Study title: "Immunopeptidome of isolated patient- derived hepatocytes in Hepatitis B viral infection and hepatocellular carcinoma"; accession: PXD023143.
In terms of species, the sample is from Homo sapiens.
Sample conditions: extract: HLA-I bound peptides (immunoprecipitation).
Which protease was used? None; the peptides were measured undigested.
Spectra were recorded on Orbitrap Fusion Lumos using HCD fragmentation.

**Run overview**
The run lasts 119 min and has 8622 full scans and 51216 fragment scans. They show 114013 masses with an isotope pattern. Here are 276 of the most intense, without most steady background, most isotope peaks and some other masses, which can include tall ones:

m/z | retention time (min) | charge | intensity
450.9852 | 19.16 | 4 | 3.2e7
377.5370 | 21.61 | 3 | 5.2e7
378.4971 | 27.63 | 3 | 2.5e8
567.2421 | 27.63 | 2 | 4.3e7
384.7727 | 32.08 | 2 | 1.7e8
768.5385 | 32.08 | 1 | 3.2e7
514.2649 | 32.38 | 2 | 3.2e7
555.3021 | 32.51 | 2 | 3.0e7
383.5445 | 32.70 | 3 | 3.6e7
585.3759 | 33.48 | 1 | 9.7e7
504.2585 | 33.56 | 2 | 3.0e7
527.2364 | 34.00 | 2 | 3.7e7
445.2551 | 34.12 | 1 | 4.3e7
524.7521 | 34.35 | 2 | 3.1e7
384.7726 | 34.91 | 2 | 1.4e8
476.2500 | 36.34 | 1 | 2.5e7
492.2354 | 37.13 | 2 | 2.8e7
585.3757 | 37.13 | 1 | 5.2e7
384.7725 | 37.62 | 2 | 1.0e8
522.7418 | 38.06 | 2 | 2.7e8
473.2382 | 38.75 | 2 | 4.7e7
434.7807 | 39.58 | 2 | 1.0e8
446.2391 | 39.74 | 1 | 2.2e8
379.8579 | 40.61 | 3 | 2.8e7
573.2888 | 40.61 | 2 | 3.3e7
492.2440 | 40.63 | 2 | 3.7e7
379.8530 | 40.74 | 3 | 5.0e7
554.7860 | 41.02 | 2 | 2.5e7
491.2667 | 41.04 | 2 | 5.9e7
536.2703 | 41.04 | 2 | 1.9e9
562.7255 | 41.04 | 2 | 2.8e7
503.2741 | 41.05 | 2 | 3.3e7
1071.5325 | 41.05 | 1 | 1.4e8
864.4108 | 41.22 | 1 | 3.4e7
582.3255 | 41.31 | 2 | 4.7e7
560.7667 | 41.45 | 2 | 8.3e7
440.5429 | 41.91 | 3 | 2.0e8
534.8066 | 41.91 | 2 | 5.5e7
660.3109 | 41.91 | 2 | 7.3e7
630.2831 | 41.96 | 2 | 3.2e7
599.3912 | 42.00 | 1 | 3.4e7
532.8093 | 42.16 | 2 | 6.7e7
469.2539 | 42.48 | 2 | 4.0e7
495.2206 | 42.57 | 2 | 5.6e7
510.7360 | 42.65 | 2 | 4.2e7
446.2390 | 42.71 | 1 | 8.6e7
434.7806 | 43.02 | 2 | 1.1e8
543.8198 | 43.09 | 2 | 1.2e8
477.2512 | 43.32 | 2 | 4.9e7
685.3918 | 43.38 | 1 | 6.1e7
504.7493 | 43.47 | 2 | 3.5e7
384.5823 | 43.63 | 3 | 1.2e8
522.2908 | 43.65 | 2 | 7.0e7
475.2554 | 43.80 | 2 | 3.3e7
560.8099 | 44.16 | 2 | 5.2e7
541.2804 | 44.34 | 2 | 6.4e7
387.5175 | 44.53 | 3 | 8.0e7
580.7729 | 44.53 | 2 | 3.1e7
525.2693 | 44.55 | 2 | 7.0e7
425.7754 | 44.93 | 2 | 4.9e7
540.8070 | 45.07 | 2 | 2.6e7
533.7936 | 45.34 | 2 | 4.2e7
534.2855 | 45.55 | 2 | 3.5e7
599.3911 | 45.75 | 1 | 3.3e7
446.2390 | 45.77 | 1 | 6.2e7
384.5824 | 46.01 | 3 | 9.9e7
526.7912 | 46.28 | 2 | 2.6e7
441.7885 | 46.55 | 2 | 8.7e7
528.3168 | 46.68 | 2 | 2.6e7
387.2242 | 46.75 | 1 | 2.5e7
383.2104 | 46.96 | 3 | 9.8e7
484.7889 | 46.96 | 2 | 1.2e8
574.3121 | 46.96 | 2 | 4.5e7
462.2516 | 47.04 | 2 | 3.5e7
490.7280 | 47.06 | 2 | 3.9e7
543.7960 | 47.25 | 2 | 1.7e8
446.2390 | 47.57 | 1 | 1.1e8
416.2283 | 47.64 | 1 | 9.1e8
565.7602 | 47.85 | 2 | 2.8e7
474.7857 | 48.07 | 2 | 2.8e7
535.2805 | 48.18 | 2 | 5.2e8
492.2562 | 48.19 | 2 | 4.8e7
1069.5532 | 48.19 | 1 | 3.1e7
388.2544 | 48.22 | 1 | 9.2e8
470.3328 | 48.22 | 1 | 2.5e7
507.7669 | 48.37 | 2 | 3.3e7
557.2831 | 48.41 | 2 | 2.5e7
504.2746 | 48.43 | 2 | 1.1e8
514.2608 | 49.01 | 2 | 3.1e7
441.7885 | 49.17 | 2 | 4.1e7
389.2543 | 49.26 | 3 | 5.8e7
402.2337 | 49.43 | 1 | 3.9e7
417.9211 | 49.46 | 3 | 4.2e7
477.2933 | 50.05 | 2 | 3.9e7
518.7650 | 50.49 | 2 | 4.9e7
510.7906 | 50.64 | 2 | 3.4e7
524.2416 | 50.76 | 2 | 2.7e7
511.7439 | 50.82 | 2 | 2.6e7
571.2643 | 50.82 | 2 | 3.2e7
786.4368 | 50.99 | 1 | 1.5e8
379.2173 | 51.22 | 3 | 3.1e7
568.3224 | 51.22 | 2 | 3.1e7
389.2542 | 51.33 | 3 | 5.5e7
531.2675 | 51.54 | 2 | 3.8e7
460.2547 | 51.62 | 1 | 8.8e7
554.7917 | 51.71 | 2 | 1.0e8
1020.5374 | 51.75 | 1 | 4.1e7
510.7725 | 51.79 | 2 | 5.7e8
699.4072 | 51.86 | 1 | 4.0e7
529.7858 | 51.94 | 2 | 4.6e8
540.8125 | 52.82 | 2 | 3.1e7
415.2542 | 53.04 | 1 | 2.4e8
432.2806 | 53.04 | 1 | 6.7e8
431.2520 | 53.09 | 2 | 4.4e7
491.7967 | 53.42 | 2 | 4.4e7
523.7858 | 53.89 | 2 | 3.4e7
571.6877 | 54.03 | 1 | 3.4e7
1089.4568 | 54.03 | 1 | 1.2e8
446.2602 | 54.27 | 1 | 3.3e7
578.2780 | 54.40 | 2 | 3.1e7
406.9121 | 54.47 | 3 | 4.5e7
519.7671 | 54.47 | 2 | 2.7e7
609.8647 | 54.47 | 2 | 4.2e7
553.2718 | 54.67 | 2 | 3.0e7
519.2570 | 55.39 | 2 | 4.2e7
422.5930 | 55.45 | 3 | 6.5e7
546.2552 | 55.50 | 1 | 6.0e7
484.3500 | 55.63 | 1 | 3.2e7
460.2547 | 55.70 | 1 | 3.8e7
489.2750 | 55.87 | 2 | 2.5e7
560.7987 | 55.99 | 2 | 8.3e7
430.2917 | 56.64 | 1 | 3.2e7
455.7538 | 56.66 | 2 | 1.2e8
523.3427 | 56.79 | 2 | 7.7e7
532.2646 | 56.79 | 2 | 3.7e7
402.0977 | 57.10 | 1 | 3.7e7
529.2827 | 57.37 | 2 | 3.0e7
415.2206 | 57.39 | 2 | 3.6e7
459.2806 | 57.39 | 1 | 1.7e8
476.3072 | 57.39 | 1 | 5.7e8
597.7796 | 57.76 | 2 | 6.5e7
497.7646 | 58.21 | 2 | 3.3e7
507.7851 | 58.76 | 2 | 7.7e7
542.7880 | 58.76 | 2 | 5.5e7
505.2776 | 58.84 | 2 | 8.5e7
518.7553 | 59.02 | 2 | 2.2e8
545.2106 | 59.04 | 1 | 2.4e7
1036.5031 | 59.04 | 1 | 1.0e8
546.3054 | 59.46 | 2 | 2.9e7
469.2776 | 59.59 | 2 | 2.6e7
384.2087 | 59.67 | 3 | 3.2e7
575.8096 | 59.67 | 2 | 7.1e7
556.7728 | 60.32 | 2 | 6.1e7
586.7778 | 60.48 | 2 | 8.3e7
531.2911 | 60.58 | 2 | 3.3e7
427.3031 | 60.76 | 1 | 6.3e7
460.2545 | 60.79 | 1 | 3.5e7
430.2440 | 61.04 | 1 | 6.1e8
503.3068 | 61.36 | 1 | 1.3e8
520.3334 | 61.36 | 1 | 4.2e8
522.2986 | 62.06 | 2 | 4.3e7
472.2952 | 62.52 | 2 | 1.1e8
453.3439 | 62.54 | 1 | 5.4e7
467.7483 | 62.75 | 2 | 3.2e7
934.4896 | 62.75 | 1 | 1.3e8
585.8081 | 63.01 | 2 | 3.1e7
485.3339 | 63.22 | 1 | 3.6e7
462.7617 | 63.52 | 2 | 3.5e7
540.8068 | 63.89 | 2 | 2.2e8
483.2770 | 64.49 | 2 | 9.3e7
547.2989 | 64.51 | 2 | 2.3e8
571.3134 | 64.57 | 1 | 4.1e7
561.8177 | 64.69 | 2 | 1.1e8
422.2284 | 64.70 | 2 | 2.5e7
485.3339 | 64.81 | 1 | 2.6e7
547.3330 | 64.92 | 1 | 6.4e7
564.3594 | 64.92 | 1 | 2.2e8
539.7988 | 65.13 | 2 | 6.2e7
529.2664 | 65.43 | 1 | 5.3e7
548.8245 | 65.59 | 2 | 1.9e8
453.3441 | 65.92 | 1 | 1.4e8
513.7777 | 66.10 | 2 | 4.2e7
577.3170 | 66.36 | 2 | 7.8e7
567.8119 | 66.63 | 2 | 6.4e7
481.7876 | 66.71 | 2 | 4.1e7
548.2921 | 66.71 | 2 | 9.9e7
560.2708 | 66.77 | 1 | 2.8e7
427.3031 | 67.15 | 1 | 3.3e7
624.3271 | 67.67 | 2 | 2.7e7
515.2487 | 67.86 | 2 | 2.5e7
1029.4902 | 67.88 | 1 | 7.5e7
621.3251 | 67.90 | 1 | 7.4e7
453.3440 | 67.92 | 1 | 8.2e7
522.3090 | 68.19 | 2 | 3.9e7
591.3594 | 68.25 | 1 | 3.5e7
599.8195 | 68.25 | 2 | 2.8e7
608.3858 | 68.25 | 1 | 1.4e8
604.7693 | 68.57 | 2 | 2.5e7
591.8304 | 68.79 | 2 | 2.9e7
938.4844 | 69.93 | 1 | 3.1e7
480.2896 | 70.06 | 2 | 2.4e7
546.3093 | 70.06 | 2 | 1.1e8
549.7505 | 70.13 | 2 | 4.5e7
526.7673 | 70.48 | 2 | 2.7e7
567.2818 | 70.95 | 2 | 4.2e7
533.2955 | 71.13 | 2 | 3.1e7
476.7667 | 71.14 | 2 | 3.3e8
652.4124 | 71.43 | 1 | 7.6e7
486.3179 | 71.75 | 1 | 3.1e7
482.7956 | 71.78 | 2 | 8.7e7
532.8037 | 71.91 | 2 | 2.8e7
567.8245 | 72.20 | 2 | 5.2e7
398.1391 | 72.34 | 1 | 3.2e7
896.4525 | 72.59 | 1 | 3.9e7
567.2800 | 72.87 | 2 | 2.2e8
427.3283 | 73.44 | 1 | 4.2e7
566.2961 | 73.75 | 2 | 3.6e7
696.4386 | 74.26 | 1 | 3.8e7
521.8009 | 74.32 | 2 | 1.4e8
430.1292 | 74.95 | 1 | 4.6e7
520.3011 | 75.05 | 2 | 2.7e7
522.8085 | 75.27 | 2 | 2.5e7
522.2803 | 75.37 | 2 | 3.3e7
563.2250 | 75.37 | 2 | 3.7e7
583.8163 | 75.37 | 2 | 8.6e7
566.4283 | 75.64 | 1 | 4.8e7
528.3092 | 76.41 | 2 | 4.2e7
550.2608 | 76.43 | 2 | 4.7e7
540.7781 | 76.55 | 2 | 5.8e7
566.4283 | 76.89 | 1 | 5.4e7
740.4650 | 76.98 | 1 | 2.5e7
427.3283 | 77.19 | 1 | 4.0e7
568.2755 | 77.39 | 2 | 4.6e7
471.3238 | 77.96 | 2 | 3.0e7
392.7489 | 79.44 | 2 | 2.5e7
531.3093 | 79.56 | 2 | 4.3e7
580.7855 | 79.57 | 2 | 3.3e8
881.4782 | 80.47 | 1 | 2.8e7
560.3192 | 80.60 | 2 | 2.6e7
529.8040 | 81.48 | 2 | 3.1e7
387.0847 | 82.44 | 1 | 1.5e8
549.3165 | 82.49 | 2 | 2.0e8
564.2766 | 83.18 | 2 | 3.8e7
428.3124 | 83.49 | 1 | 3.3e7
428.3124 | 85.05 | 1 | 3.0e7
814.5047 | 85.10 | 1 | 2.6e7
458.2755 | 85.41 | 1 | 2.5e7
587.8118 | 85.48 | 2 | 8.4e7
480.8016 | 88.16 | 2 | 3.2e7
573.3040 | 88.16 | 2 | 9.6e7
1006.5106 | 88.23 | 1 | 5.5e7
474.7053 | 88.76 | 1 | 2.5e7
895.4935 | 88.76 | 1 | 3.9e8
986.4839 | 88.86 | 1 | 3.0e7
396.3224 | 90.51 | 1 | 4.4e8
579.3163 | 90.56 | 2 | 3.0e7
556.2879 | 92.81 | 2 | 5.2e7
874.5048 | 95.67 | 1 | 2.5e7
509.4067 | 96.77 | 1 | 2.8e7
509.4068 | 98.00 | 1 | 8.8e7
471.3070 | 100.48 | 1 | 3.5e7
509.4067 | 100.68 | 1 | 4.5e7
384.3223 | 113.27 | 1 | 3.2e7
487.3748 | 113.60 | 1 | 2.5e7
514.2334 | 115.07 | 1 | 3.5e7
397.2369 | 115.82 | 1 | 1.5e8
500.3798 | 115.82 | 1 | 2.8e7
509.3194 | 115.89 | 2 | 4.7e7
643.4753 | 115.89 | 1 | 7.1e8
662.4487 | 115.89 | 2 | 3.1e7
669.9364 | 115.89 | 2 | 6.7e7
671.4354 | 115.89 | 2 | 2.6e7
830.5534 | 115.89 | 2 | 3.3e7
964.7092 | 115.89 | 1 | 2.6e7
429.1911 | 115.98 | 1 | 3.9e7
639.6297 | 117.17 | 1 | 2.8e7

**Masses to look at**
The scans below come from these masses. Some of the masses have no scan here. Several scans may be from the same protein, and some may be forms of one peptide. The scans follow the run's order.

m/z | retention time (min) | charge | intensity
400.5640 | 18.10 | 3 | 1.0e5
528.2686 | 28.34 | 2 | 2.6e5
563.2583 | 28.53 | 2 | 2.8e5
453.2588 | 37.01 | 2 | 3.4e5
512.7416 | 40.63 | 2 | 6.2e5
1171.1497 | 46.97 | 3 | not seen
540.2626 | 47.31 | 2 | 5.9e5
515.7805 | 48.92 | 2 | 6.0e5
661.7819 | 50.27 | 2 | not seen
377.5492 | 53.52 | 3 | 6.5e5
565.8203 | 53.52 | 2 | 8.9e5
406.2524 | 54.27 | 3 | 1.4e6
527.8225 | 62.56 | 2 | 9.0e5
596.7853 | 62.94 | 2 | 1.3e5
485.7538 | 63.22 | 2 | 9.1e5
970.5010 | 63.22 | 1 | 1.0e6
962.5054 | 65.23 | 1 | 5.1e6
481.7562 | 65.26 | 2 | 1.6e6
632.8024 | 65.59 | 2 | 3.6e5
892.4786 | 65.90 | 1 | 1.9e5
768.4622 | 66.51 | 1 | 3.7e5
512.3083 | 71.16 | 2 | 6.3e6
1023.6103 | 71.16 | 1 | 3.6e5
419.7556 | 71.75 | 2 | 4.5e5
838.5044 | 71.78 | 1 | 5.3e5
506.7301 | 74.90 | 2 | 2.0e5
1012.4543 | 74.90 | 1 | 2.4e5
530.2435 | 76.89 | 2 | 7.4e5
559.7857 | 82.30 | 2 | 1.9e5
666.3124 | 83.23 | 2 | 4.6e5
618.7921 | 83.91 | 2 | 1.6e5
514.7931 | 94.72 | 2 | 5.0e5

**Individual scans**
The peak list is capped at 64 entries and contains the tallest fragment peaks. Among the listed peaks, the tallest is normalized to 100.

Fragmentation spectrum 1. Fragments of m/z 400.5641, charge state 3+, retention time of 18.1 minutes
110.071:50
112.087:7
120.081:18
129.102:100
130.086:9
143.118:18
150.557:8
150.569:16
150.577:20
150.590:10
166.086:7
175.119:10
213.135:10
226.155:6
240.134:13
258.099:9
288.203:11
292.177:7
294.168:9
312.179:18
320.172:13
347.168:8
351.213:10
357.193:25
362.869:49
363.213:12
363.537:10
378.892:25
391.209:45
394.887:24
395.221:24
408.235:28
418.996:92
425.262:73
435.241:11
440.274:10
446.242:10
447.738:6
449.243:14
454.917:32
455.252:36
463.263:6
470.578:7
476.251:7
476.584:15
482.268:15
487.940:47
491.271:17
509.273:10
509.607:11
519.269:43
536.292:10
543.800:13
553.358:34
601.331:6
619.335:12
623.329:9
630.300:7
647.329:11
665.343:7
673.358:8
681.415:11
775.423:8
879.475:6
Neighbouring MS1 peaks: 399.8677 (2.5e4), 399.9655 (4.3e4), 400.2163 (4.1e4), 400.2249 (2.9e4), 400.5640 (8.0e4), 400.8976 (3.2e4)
Peptide candidates:
  RYAQQKHRI [confident, 99%]
Protein: Protein deacetylase HDAC6 (HDAC6, Q9UBN7)
Peaks accounted for: 110.071 = H immonium, 112.087 = R-NH3 immonium, 213.135 = y3++, 288.203 = y2, 292.177 = a2, 320.172 = b2, 363.213 = a3, 391.209 = b3, 394.887 = precursor-NH3+++, 395.221 = precursor-NH3+++ M+1, 408.235 = y3-NH3, 425.262 = y3, 447.738 = b7-H2O++, 491.271 = a4, 519.269 = b4, 553.358 = y4, 619.335 = a5, 630.300 = b5-NH3, 647.329 = b5, 681.415 = y5, 775.423 = b6

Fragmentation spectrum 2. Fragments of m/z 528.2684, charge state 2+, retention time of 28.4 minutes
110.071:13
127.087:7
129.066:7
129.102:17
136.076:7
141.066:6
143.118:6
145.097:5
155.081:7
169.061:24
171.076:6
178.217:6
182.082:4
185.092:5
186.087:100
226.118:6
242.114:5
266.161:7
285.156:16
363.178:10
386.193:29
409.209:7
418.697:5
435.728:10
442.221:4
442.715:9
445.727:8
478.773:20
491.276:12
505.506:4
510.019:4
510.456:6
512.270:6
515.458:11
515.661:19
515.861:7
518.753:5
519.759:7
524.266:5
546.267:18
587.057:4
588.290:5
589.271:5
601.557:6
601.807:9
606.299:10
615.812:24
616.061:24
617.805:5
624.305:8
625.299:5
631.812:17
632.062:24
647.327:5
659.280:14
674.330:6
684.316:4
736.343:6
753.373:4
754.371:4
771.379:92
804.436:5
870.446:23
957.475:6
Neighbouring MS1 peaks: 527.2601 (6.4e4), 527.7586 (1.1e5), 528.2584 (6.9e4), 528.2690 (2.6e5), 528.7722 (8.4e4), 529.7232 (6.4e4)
Peptide candidates:
  GQVPQHKDF [confident, 99%]
Protein: Sterol 26-hydroxylase, mitochondrial (CYP27A1, Q02318)
Peaks accounted for: 110.071 = H immonium, 169.061 = b2-NH3, 186.087 = b2, 226.118 = int. PQ, 266.161 = int. HK, 285.156 = b3, 363.178 = int. PQH, 386.193 = y6++, 409.209 = y3, 435.728 = y7++, 445.727 = b8++, 491.276 = int. PQHK, 519.759 = precursor-NH3++, 546.267 = y4, 606.299 = int. PQHKD, 647.327 = b6, 674.330 = y5, 753.373 = y6-H2O, 771.379 = y6, 870.446 = y7

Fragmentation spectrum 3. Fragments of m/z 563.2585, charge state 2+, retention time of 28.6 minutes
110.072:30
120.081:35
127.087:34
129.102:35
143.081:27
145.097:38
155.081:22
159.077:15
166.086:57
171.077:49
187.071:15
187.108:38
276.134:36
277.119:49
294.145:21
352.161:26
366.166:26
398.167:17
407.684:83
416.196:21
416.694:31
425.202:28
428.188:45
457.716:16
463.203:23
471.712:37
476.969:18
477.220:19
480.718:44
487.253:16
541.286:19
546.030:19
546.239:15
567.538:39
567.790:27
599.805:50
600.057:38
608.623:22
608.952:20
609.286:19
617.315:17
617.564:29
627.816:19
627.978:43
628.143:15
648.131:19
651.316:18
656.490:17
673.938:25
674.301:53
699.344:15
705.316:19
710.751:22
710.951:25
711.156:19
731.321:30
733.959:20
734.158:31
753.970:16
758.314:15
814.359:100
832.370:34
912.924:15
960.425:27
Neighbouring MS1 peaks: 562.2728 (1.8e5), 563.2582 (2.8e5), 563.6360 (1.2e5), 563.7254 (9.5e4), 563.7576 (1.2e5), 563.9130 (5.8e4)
Peptide candidates:
  DVHHGQGTQF [confident, 99%]
Protein: Protein deacetylase HDAC6 (HDAC6, Q9UBN7)
Peaks accounted for: 110.072 = H immonium, 120.081 = F immonium, 166.086 = y1, 187.108 = a2, 276.134 = y2-H2O, 277.119 = y2-NH3, 294.145 = y2, 352.161 = b3, 366.166 = b7++, 407.684 = b8-H2O++, 471.712 = b9-H2O++, 480.718 = b9++, 546.239 = b5, 674.301 = b6, 731.321 = b7, 814.359 = b8-H2O, 832.370 = b8, 960.425 = b9

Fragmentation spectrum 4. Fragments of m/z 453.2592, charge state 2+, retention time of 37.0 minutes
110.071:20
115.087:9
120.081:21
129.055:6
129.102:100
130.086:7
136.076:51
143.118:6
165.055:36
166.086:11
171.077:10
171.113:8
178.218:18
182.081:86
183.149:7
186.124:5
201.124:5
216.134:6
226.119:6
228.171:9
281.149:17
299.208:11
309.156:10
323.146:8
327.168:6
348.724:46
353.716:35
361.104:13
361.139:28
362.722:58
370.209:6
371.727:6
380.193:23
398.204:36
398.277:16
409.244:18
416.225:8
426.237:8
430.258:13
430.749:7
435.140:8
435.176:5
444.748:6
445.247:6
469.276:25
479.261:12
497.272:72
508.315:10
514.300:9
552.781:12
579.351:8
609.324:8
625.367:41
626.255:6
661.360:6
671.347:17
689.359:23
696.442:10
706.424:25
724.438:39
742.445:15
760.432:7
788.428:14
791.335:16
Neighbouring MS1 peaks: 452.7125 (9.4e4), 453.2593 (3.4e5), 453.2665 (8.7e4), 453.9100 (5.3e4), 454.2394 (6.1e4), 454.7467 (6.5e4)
Peptide candidates:
  [Gln->pyro-Glu]-QSKAVKVY [confident, 99%]
Protein: Chromodomain-helicase-DNA-binding protein 8 (CHD8, Q9HCK8) (or a close relative)
Peaks accounted for: 136.076 = Y immonium, 143.118 = int. AV-CO, 171.077 = a2, 171.113 = int. AV, 182.081 = y1, 216.134 = int. SK, 228.171 = int. VK, 281.149 = y2, 299.208 = int. KAV, 309.156 = b3-H2O, 327.168 = b3, 353.716 = b7-H2O++, 362.722 = b7++, 370.209 = a4, 380.193 = b4-H2O, 398.204 = b4, 398.277 = int. AVKV, 409.244 = y3, 444.748 = precursor-NH3++, 445.247 = precursor-NH3++ M+1, 469.276 = a5, 479.261 = b5-H2O, 497.272 = b5, 508.315 = y4, 579.351 = y5, 625.367 = b6, 696.442 = a7, 706.424 = b7-H2O, 724.438 = b7

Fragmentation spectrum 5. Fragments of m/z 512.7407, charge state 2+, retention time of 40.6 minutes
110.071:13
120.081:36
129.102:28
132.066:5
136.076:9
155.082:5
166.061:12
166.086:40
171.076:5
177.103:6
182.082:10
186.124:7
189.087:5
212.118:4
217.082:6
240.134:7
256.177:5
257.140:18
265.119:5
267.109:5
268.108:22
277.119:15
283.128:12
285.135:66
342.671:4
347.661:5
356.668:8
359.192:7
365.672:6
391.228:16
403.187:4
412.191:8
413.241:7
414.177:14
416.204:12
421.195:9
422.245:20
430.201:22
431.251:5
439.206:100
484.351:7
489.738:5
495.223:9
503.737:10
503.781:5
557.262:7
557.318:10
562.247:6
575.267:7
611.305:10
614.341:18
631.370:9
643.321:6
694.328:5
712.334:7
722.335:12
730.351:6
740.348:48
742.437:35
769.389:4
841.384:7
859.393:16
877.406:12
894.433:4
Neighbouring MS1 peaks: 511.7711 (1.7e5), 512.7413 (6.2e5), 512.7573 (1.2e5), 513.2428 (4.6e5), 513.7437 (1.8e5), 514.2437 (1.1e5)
Peptide candidates:
  FHEKTSEF [confident, 99%]
Protein: Cationic amino acid transporter 2 (SLC7A2, P52569)
Peaks accounted for: 110.071 = H immonium, 120.081 = F immonium, 166.086 = y1, 171.076 = int. TS-H2O, 189.087 = int. TS, 217.082 = int. SE, 257.140 = a2, 267.109 = int. HE, 277.119 = y2-H2O, 285.135 = b2, 359.192 = int. EKT, 414.177 = b3, 421.195 = b7-H2O++, 430.201 = b7++, 439.206 = y7++, 503.737 = precursor-H2O++, 611.305 = y5, 643.321 = b5, 722.335 = y6-H2O, 730.351 = b6, 740.348 = y6, 841.384 = b7-H2O, 859.393 = b7, 877.406 = y7
Likely interfering peptide: RVPGFGKTY/2 at m/z 512.78, with 182.082 = y1, 256.177 = b2, 283.128 = y2, 557.318 = b5, 614.341 = b6, 742.437 = b7, 769.389 = y7

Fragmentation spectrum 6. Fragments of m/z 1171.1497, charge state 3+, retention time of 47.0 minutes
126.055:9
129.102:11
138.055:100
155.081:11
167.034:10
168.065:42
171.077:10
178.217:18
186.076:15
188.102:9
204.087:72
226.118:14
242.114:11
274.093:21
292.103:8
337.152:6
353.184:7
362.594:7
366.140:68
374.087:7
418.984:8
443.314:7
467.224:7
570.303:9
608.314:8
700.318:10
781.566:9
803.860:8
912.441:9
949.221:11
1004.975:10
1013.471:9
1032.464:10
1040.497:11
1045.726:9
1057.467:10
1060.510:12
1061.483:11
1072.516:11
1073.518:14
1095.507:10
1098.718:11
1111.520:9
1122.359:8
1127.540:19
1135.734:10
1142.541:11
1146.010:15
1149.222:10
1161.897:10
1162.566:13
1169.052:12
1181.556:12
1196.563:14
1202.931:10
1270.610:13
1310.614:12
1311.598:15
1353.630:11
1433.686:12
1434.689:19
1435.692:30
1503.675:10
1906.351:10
Peptide candidates: none found

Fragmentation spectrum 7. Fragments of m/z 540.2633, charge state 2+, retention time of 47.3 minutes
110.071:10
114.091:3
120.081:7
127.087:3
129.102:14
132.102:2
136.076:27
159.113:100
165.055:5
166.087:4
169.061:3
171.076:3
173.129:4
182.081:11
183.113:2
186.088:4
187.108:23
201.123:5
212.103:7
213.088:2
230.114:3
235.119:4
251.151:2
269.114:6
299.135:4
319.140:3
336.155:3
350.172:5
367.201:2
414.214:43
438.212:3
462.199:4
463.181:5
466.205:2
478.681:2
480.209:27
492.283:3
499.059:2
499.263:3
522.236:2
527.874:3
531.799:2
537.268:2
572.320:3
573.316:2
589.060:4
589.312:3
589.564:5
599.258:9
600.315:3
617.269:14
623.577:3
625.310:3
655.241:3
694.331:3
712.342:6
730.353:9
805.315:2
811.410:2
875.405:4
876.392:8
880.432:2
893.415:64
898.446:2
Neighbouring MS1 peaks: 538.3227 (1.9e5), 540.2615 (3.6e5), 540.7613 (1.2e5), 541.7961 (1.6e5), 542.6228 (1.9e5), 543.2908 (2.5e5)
Peptide candidates:
  SVYLHPNSY [confident, 99%]
Protein: Protein deacetylase HDAC6 (HDAC6, Q9UBN7)
Peaks accounted for: 110.071 = H immonium, 136.076 = Y immonium, 159.113 = a2, 182.081 = y1, 187.108 = b2, 212.103 = int. PN, 235.119 = int. HP, 251.151 = int. LH, 269.114 = y2, 299.135 = int. PNS, 350.172 = b3, 414.214 = int. YLH, 462.199 = y4-H2O, 463.181 = y4-NH3, 480.209 = y4, 572.320 = a5, 599.258 = y5-H2O, 600.315 = b5, 617.269 = y5, 712.342 = y6-H2O, 730.353 = y6, 811.410 = b7, 875.405 = y7-H2O, 876.392 = y7-NH3, 880.432 = b8-H2O, 893.415 = y7, 898.446 = b8

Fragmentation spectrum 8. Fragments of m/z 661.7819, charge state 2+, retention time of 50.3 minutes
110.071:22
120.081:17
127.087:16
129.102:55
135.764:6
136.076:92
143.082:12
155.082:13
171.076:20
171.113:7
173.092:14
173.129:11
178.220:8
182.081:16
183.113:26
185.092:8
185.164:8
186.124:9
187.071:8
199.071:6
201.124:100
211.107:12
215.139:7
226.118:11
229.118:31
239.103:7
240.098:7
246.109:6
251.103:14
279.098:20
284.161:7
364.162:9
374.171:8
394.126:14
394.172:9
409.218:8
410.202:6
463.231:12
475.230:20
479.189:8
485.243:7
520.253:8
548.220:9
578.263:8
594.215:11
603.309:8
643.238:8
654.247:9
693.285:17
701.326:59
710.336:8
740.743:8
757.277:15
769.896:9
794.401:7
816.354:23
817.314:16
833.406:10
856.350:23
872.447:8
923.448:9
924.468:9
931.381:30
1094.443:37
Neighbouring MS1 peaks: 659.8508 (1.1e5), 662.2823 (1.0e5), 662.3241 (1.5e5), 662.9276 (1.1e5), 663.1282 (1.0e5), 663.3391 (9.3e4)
Peptide candidates:
  EVYDDPEHVGY [confident, 99%]
Protein: Caspase recruitment domain-containing protein 6 (CARD6, Q9BX69)
Peaks accounted for: 110.071 = H immonium, 136.076 = Y immonium, 182.081 = y1, 201.124 = a2, 211.107 = b2-H2O, 229.118 = b2, 239.103 = y2, 251.103 = int. YD-CO, 279.098 = int. YD, 364.162 = int. PEH, 374.171 = b3-H2O, 394.126 = int. YDD, 463.231 = int. PEHV, 475.230 = y4, 479.189 = int. DPEH, 520.253 = int. PEHVG, 701.326 = y6, 816.354 = y7, 931.381 = y8, 1094.443 = y9

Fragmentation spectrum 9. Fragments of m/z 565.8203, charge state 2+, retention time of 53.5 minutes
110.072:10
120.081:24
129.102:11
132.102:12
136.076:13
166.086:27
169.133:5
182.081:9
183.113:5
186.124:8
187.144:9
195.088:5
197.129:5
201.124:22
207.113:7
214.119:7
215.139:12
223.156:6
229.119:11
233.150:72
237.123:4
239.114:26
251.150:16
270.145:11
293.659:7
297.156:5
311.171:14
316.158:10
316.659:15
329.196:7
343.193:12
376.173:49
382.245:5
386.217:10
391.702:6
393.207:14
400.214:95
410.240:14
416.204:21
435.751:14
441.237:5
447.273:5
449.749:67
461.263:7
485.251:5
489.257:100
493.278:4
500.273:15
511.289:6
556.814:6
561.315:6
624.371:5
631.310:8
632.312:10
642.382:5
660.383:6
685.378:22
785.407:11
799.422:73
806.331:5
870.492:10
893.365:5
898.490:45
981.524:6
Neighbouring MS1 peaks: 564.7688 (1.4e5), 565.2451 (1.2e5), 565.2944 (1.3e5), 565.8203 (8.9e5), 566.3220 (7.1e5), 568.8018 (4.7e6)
Peptide candidates:
  THHIPVNVTL [confident, 99%]
Protein: Adhesion G protein-coupled receptor A3 (ADGRA3, Q8IWK6)
Peaks accounted for: 110.072 = H immonium, 132.102 = y1, 169.133 = int. PV-CO, 183.113 = int. VT-H2O, 186.124 = int. VN-CO, 197.129 = int. PV, 201.124 = int. VT, 214.119 = int. VN, 215.139 = y2-H2O, 223.156 = int. HI-CO, 233.150 = y2, 239.114 = b2, 251.150 = int. HI, 293.659 = b5++, 311.171 = int. PVN, 343.193 = b6++, 376.173 = b3, 391.702 = b7-NH3++, 400.214 = b7++, 410.240 = int. PVNV, 441.237 = b8-NH3++, 447.273 = int. HIPV, 449.749 = b8++, 461.263 = a4, 489.257 = b4, 500.273 = b9++, 511.289 = int. PVNVT, 556.814 = precursor-H2O++, 624.371 = y6-H2O, 642.382 = y6, 685.378 = b6, 799.422 = b7, 870.492 = a8, 898.490 = b8, 981.524 = b9-H2O

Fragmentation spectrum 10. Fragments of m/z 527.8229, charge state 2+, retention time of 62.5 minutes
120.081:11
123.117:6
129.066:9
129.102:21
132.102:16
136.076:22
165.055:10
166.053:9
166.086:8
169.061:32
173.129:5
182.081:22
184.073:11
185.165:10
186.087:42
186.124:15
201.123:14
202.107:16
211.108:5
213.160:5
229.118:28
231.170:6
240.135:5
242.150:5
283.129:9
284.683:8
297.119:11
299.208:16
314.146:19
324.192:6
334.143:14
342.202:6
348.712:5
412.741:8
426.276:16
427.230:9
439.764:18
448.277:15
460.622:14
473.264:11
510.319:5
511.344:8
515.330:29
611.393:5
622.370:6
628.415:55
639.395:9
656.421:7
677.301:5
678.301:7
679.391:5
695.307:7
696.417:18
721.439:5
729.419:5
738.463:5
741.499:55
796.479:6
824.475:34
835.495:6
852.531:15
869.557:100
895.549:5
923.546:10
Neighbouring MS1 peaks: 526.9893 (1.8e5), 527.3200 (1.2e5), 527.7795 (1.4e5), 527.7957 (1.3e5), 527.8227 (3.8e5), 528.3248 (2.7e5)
Peptide candidates:
  GQQLLRQVL [confident, 99%]
Protein: Epithelial splicing regulatory protein 2 (ESRP2, Q9H6T0)
Peaks accounted for: 132.102 = y1, 169.061 = b2-NH3, 186.087 = b2, 213.160 = y2-H2O, 231.170 = y2, 242.150 = int. QL, 297.119 = b3-NH3, 314.146 = b3, 342.202 = y3-NH3, 348.712 = b6++, 412.741 = b7++, 427.230 = b4, 515.330 = y4, 611.393 = y5-NH3, 628.415 = y5, 679.391 = b6-NH3, 696.417 = b6, 741.499 = y6, 796.479 = a7, 824.475 = b7, 852.531 = y7-NH3, 869.557 = y7, 895.549 = a8, 923.546 = b8

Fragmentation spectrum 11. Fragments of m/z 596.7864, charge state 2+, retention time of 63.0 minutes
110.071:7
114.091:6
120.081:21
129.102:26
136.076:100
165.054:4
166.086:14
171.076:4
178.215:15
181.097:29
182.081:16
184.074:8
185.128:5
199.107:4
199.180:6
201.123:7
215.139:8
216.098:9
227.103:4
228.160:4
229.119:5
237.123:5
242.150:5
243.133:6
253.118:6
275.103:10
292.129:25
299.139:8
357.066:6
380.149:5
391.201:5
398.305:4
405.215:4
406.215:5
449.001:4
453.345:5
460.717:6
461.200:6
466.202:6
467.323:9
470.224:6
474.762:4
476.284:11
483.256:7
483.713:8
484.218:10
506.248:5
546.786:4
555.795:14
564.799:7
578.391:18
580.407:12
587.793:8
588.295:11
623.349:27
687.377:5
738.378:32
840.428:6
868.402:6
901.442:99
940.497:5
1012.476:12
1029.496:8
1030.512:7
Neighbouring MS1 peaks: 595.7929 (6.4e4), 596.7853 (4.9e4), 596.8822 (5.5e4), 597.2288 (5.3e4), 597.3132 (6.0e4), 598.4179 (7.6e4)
Peptide candidates:
  YQYDFSRTL [confident, 99%]
Protein: Bridge-like lipid transfer protein family member 2 (BLTP2, Q14667)
Peaks accounted for: 114.091 = y1-H2O, 120.081 = F immonium, 136.076 = Y immonium, 215.139 = y2-H2O, 275.103 = b2-NH3, 292.129 = b2, 476.284 = y4, 506.248 = y8-H2O++, 623.349 = y5, 738.378 = y6, 901.442 = y7, 1012.476 = y8-NH3, 1029.496 = y8

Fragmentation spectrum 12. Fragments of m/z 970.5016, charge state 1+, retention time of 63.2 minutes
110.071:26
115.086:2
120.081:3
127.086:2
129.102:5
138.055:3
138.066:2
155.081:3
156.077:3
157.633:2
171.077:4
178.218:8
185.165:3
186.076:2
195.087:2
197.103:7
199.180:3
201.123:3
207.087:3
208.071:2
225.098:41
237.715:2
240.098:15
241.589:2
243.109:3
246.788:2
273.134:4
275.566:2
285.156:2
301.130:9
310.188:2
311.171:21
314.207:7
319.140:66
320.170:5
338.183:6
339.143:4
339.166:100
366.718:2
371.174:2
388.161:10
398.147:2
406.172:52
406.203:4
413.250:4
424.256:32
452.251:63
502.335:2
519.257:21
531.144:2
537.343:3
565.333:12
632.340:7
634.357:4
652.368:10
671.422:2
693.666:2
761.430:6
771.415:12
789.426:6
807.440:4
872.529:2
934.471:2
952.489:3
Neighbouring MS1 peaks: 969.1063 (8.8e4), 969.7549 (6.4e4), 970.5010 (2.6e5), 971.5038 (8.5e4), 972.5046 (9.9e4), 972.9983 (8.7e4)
Peptide candidates:
  [Gln->pyro-Glu]-QQVIISHY [confident, 99%]
Protein: Solute carrier family 2, facilitated glucose transporter member 2 (SLC2A2, P11168)
Peaks accounted for: 110.071 = H immonium, 197.103 = int. SH-CO, 201.123 = int. IS, 207.087 = int. SH-H2O, 225.098 = int. SH, 240.098 = b2, 301.130 = y2-H2O, 311.171 = a3, 314.207 = int. IIS, 319.140 = y2, 320.170 = int. ISH-H2O, 338.183 = int. ISH, 339.166 = b3, 388.161 = y3-H2O, 406.172 = y3, 424.256 = a4, 452.251 = b4, 519.257 = y4, 537.343 = a5, 565.333 = b5, 632.340 = y5, 634.357 = b6-H2O, 652.368 = b6, 761.430 = a7, 771.415 = b7-H2O, 789.426 = b7, 952.489 = precursor-H2O

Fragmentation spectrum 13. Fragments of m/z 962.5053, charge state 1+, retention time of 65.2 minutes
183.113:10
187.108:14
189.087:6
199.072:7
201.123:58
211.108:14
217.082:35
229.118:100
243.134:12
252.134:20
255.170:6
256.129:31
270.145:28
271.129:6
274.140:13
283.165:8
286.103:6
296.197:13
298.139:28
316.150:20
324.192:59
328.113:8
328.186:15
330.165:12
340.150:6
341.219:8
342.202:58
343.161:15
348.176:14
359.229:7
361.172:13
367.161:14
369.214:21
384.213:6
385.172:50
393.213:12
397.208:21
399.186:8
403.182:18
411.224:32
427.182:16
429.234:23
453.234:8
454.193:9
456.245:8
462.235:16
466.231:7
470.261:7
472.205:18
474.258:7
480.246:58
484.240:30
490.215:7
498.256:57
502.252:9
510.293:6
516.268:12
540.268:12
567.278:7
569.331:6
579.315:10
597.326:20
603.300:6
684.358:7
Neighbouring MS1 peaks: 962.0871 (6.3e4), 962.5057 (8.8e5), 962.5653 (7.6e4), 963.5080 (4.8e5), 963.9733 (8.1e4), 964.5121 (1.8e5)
Peptide candidates:
  EVISSVSEL [confident, 99%]
Protein: Midasin (MDN1, Q9NU22)
Peaks accounted for: 201.123 = a2, 229.118 = b2, 243.134 = y2-H2O, 256.129 = int. SSV-H2O, 274.140 = int. SSV, 298.139 = int. VSE-H2O, 316.150 = int. VSE, 330.165 = y3-H2O, 342.202 = b3, 348.176 = y3, 361.172 = int. SSVS, 403.182 = int. SVSE, 411.224 = b4-H2O, 429.234 = b4, 498.256 = b5-H2O, 516.268 = b5, 597.326 = b6-H2O, 603.300 = y6-H2O, 684.358 = b7-H2O

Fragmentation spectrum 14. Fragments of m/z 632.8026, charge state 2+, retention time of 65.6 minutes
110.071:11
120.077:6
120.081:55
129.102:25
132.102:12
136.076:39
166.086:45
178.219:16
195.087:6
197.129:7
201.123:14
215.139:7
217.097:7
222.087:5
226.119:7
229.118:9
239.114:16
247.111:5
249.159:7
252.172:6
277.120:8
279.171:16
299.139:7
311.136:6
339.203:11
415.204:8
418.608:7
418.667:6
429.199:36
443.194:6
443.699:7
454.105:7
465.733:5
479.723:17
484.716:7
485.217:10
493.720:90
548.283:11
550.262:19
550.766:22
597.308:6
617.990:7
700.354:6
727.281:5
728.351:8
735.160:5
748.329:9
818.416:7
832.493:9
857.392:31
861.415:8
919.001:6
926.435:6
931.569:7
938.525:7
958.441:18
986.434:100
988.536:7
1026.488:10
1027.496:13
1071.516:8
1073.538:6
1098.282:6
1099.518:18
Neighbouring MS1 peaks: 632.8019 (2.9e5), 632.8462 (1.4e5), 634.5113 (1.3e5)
Peptide candidates:
  THDRAFEELF [confident, 99%]
Protein: Engulfment and cell motility protein 2 (ELMO2, Q96JJ3)
Peaks accounted for: 110.071 = H immonium, 120.081 = F immonium, 166.086 = y1, 239.114 = b2, 277.120 = int. FE, 279.171 = y2, 429.199 = b7++, 484.716 = b8-H2O++, 493.720 = b8++, 550.262 = b9++, 550.766 = b9++ M+1, 700.354 = a6, 728.351 = b6, 857.392 = b7, 958.441 = a8, 986.434 = b8, 1026.488 = y8, 1027.496 = y8 M+1, 1071.516 = a9, 1099.518 = b9

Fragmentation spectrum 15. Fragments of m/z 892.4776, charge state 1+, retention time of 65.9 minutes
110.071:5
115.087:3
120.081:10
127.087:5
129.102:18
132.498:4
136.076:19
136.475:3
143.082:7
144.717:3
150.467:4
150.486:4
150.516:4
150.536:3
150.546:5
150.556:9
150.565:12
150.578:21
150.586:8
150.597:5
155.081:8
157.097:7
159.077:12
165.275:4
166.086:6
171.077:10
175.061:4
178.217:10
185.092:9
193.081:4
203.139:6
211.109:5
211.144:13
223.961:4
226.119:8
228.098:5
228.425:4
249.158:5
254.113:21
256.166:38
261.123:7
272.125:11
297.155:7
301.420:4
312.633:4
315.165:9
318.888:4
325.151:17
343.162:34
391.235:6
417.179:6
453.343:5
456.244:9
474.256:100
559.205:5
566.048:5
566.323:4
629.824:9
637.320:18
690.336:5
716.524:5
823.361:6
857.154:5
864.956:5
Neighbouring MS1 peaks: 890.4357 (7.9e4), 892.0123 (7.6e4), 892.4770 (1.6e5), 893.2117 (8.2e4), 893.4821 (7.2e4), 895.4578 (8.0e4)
Peptide candidates:
  AALYPSSAL [confident, 98%]
Protein: Epithelial splicing regulatory protein 2 (ESRP2, Q9H6T0)
Peaks accounted for: 115.087 = a2, 136.076 = Y immonium, 143.082 = b2, 203.139 = y2, 254.113 = int. PSS-H2O, 256.166 = b3, 272.125 = int. PSS, 343.162 = int. PSSA, 456.244 = y5-H2O, 474.256 = y5, 637.320 = y6

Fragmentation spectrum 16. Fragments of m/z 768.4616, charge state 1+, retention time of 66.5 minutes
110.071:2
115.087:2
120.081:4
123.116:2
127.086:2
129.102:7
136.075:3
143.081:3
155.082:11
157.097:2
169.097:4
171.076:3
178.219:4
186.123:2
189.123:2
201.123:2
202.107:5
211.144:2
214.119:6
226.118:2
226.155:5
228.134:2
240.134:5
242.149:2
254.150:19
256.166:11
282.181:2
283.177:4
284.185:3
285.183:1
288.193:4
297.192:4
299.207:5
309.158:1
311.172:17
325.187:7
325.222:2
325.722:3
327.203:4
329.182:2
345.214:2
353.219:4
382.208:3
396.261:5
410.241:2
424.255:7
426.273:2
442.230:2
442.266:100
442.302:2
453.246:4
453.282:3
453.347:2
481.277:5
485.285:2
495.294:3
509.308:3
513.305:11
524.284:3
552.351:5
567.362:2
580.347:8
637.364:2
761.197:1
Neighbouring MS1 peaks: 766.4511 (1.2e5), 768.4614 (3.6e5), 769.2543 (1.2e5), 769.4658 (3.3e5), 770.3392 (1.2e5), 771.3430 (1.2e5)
Peptide candidates:
  VGVAPGVGL [confident, 99%]
Protein: Elastin (ELN, P15502)
Peaks accounted for: 127.086 = int. PG-CO, 129.102 = a2, 155.082 = int. PG, 157.097 = b2, 169.097 = int. AP, 189.123 = y2, 214.119 = int. GVG, 226.118 = int. APG, 228.134 = int. GVA, 254.150 = int. PGV, 256.166 = b3, 288.193 = y3, 299.207 = a4, 311.172 = int. PGVG, 325.187 = int. GVAP, 327.203 = b4, 345.214 = y4, 396.261 = a5, 424.255 = b5, 442.266 = y5, 453.282 = a6, 481.277 = b6, 513.305 = y6, 552.351 = a7, 580.347 = b7, 637.364 = b8

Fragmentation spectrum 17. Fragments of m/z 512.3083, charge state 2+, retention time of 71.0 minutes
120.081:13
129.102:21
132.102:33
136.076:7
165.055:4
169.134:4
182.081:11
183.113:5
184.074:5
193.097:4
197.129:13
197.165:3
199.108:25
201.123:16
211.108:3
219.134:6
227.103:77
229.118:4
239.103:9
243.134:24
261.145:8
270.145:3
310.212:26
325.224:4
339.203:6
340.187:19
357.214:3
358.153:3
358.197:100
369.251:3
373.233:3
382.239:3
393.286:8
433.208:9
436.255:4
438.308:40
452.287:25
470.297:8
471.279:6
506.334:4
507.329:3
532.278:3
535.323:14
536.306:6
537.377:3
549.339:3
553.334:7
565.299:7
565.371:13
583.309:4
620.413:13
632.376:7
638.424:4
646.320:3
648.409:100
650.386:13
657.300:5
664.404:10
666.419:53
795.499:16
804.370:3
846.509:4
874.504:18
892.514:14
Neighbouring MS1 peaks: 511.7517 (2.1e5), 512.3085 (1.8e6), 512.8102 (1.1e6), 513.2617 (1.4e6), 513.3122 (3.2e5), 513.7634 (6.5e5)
Peptide candidates:
  EVKPVLPEL [confident, 99%]
Protein: WASH complex subunit 2A (WASHC2A, Q641Q2) (or a close relative)
Peaks accounted for: 132.102 = y1, 169.134 = int. PV-CO, 197.129 = int. PV, 199.108 = int. PE-CO, 201.123 = a2, 211.108 = b2-H2O, 227.103 = int. PE, 229.118 = b2, 243.134 = y2-H2O, 261.145 = y2, 310.212 = int. PVL, 325.224 = int. VKP, 339.203 = b3-H2O, 340.187 = b3-NH3, 357.214 = b3, 358.197 = y3, 373.233 = b7-H2O++, 382.239 = b7++, 436.255 = b4-H2O, 438.308 = int. KPVL, 471.279 = y4, 535.323 = b5-H2O, 536.306 = b5-NH3, 553.334 = b5, 638.424 = a6, 648.409 = b6-H2O, 666.419 = b6, 795.499 = y7, 874.504 = b8-H2O, 892.514 = b8

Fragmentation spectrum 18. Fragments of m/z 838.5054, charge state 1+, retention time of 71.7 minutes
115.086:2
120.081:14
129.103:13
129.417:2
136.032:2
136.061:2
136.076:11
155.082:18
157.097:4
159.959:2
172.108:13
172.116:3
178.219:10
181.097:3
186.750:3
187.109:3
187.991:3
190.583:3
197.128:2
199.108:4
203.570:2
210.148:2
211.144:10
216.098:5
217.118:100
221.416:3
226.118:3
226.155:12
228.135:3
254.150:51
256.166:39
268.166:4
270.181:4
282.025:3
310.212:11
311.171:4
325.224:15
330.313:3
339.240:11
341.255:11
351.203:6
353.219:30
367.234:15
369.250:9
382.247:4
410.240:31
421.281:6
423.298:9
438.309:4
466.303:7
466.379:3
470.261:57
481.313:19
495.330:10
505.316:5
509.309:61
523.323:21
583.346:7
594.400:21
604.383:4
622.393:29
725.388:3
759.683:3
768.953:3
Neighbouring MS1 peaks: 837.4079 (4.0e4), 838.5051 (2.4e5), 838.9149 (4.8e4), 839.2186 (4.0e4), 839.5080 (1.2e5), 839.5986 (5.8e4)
Peptide candidates:
  VGVLPGVPT [fairly confident, 95%]
Protein: Elastin (ELN, P15502)
Peaks accounted for: 129.103 = a2, 157.097 = b2, 199.108 = y2-H2O, 217.118 = y2, 254.150 = int. PGV, 256.166 = b3, 268.166 = int. LPG, 270.181 = int. GVL, 310.212 = int. VLP, 341.255 = a4, 351.203 = int. PGVP, 367.234 = int. GVLP, 369.250 = b4, 438.309 = a5, 466.303 = b5, 470.261 = y5, 495.330 = a6, 505.316 = b6-H2O, 523.323 = b6, 583.346 = y6, 594.400 = a7, 604.383 = b7-H2O, 622.393 = b7

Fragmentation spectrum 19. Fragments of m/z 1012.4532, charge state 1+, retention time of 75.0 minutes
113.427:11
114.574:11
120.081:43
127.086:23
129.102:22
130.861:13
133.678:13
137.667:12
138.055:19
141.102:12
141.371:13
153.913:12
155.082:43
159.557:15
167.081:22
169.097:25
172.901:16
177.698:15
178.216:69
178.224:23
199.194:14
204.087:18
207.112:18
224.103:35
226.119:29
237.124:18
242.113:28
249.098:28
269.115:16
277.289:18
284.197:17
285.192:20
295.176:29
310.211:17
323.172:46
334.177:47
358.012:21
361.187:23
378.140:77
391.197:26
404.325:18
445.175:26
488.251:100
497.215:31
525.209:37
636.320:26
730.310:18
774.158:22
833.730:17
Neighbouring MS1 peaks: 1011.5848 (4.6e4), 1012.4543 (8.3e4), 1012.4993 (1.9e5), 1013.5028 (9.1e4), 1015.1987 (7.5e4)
Peptide candidates:
  [Gln->pyro-Glu]-QHEFPGPAF [confident, 99%]
Protein: E3 ubiquitin-protein ligase RNF216 (RNF216, Q9NWF9)
Peaks accounted for: 120.081 = F immonium, 226.119 = int. GPA, 237.124 = y2, 249.098 = b2, 323.172 = int. PGPA, 334.177 = y3, 378.140 = b3, 391.197 = y4, 488.251 = y5, 497.215 = a4, 525.209 = b4

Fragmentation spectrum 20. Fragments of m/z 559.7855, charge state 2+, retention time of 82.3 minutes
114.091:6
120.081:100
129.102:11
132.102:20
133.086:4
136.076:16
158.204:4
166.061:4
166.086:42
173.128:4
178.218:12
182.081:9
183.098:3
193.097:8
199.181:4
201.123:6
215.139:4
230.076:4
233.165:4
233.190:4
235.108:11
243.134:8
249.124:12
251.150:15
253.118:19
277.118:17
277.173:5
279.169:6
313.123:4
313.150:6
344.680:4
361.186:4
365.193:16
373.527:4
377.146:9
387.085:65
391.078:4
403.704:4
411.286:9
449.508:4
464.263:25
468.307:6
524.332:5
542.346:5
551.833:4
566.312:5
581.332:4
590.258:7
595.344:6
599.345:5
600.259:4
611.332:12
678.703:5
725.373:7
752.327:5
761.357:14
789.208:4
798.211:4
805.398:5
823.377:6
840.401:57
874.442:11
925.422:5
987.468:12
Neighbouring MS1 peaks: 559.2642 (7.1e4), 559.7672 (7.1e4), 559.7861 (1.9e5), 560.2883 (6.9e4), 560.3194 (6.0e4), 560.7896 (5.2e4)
Peptide candidates:
  LHNVFNDFL [confident, 99%]
Protein: WASH complex subunit 2A (WASHC2A, Q641Q2) (or a close relative)
Peaks accounted for: 114.091 = y1-H2O, 120.081 = F immonium, 132.102 = y1, 251.150 = b2, 279.169 = y2, 361.186 = int. NVF, 365.193 = b3, 377.146 = int. FND, 464.263 = b4, 611.332 = b5, 725.373 = b6, 823.377 = b7-NH3, 840.401 = b7, 987.468 = b8

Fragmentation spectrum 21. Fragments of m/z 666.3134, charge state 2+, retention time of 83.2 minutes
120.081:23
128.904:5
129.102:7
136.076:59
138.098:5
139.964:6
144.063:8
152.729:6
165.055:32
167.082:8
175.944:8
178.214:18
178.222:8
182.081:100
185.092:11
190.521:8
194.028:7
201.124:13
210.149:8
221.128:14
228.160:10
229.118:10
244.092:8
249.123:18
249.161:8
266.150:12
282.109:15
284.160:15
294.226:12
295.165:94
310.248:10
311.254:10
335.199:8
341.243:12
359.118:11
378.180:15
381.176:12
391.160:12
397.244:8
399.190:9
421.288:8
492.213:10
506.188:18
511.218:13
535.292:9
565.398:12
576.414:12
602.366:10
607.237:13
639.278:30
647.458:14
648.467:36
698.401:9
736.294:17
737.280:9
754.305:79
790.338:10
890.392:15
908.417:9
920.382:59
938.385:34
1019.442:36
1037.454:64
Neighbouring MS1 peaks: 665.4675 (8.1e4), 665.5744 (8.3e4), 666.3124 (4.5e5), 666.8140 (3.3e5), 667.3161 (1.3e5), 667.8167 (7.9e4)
Peptide candidates:
  FTFDQDPSVLY [confident, 99%]
Protein: Protein deacetylase HDAC6 (HDAC6, Q9UBN7)
Peaks accounted for: 120.081 = F immonium, 136.076 = Y immonium, 167.082 = int. PS-H2O, 182.081 = y1, 185.092 = int. PS, 221.128 = a2, 244.092 = int. DQ, 249.123 = b2, 266.150 = int. PSV-H2O, 284.160 = int. PSV, 295.165 = y2, 359.118 = int. DQD, 378.180 = b3-H2O, 391.160 = int. FDQ, 397.244 = int. PSVL, 399.190 = int. DPSV, 506.188 = int. FDQD, 511.218 = b4, 639.278 = b5, 736.294 = b6-H2O, 737.280 = b6-NH3, 754.305 = b6, 920.382 = b8-H2O, 938.385 = b8, 1019.442 = b9-H2O, 1037.454 = b9

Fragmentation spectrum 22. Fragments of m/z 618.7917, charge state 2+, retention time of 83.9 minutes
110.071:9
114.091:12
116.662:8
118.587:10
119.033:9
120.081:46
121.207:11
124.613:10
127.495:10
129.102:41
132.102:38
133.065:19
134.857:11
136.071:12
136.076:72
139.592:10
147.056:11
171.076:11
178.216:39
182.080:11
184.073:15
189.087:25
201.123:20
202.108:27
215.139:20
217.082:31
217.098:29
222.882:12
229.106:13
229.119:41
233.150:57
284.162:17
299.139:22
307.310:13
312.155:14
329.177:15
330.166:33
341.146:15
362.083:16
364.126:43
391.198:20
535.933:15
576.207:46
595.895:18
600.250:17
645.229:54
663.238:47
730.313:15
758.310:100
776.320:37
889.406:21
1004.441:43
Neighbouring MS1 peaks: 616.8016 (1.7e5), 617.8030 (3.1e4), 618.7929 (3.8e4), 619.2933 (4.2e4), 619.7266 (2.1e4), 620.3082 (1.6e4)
Peptide candidates:
  [Gln->pyro-Glu]-QHDPDSILDTL [confident, 99%]
Protein: Caspase recruitment domain-containing protein 6 (CARD6, Q9BX69)
Peaks accounted for: 110.071 = H immonium, 114.091 = y1-H2O, 132.102 = y1, 189.087 = int. DT-CO, 201.123 = int. SI, 215.139 = y2-H2O, 217.082 = int. DT, 229.119 = int. LD, 233.150 = y2, 330.166 = y3-H2O, 364.126 = b3, 576.207 = b5, 645.229 = b6-H2O, 663.238 = b6, 758.310 = b7-H2O, 776.320 = b7, 889.406 = b8, 1004.441 = b9

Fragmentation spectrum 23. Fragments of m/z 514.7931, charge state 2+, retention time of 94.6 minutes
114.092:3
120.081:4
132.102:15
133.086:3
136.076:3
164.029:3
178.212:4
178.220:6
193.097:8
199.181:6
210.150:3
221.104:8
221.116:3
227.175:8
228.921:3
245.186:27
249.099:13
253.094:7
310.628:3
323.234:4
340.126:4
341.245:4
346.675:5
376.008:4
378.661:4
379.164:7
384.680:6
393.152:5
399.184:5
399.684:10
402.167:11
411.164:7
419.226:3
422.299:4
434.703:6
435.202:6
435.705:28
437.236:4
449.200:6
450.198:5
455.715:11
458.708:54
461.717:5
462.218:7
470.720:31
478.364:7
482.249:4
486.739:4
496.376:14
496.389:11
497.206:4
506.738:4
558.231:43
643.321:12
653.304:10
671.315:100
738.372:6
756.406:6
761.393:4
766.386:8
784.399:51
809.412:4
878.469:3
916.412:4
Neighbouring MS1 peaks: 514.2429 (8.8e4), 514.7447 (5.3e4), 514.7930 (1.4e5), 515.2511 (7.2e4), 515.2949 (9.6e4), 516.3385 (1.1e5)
Peptide candidates:
  DHSAFIILL [confident, 99%]
Protein: TIR domain-containing adapter molecule 1 (TICAM1, Q8IUC6)
Peaks accounted for: 114.092 = y1-H2O, 120.081 = F immonium, 132.102 = y1, 227.175 = y2-H2O, 245.186 = y2, 253.094 = b2, 340.126 = b3, 393.152 = b4-H2O, 411.164 = b4, 419.226 = int. SAFI, 558.231 = b5, 643.321 = a6, 653.304 = b6-H2O, 671.315 = b6, 756.406 = a7, 766.386 = b7-H2O, 784.399 = b7

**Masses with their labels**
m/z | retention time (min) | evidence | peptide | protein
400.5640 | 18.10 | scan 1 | RYAQQKHRI | HDAC6
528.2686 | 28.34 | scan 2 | GQVPQHKDF | CYP27A1
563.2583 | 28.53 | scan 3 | DVHHGQGTQF | HDAC6
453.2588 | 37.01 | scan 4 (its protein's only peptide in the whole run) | [Gln->pyro-Glu]-QSKAVKVY | CHD8 (or a close relative) (rests on one peptide)
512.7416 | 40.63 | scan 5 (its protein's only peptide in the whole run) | FHEKTSEF | SLC7A2 (rests on one peptide)
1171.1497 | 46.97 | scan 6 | unlabelled | -
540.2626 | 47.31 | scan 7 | SVYLHPNSY | HDAC6
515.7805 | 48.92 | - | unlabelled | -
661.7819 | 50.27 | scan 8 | EVYDDPEHVGY | CARD6
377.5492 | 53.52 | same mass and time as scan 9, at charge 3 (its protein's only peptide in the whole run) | THHIPVNVTL | ADGRA3 (rests on one peptide)
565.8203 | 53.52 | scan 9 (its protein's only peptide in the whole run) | THHIPVNVTL | ADGRA3 (rests on one peptide)
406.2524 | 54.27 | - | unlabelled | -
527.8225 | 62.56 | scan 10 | GQQLLRQVL | ESRP2
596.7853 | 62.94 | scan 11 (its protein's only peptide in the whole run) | YQYDFSRTL | BLTP2 (rests on one peptide)
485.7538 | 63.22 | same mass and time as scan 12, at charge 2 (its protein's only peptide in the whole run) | [Gln->pyro-Glu]-QQVIISHY | SLC2A2 (rests on one peptide)
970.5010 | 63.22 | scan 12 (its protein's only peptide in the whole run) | [Gln->pyro-Glu]-QQVIISHY | SLC2A2 (rests on one peptide)
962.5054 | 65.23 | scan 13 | EVISSVSEL | MDN1
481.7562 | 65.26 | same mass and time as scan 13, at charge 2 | EVISSVSEL | MDN1
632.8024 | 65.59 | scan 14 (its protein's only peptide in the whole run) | THDRAFEELF | ELMO2 (rests on one peptide)
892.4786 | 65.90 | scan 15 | AALYPSSAL | ESRP2
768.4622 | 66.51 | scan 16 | VGVAPGVGL | ELN
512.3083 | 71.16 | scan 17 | EVKPVLPEL | WASHC2A (or a close relative)
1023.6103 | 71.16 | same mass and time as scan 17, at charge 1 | EVKPVLPEL | WASHC2A (or a close relative)
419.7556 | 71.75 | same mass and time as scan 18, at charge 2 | VGVLPGVPT | ELN
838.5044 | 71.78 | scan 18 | VGVLPGVPT | ELN
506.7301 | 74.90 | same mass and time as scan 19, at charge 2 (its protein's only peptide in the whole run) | [Gln->pyro-Glu]-QHEFPGPAF | RNF216 (rests on one peptide)
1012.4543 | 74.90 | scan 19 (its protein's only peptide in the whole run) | [Gln->pyro-Glu]-QHEFPGPAF | RNF216 (rests on one peptide)
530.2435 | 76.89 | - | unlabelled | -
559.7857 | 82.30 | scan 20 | LHNVFNDFL | WASHC2A (or a close relative)
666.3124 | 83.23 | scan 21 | FTFDQDPSVLY | HDAC6
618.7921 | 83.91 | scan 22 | [Gln->pyro-Glu]-QHDPDSILDTL | CARD6
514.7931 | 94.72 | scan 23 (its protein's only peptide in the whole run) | DHSAFIILL | TICAM1 (rests on one peptide)

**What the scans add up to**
- Scans 1, 3, 7 and 21: 4 peptides of Protein deacetylase HDAC6 (HDAC6, Q9UBN7). These scans cover residues 173-181, 236-244 and 253-272 of its 1215 residues.
- Scans 8 and 22: 2 peptides of Caspase recruitment domain-containing protein 6 (CARD6, Q9BX69). These scans cover residues 23-33 and 231-241 of its 1037 residues.
- Scans 10 and 15: 2 peptides of Epithelial splicing regulatory protein 2 (ESRP2, Q9H6T0). These scans cover residues 132-140 and 602-610 of its 727 residues.
- Scans 16 and 18: 2 peptides of Elastin (ELN, P15502). These scans cover residues 163-171 and 518-526 of its 786 residues.
- Scans 17 and 20: 2 peptides of WASH complex subunit 2A (WASHC2A, Q641Q2). These scans cover residues 79-87 and 978-986 of its 1341 residues. Each could also come from a close relative.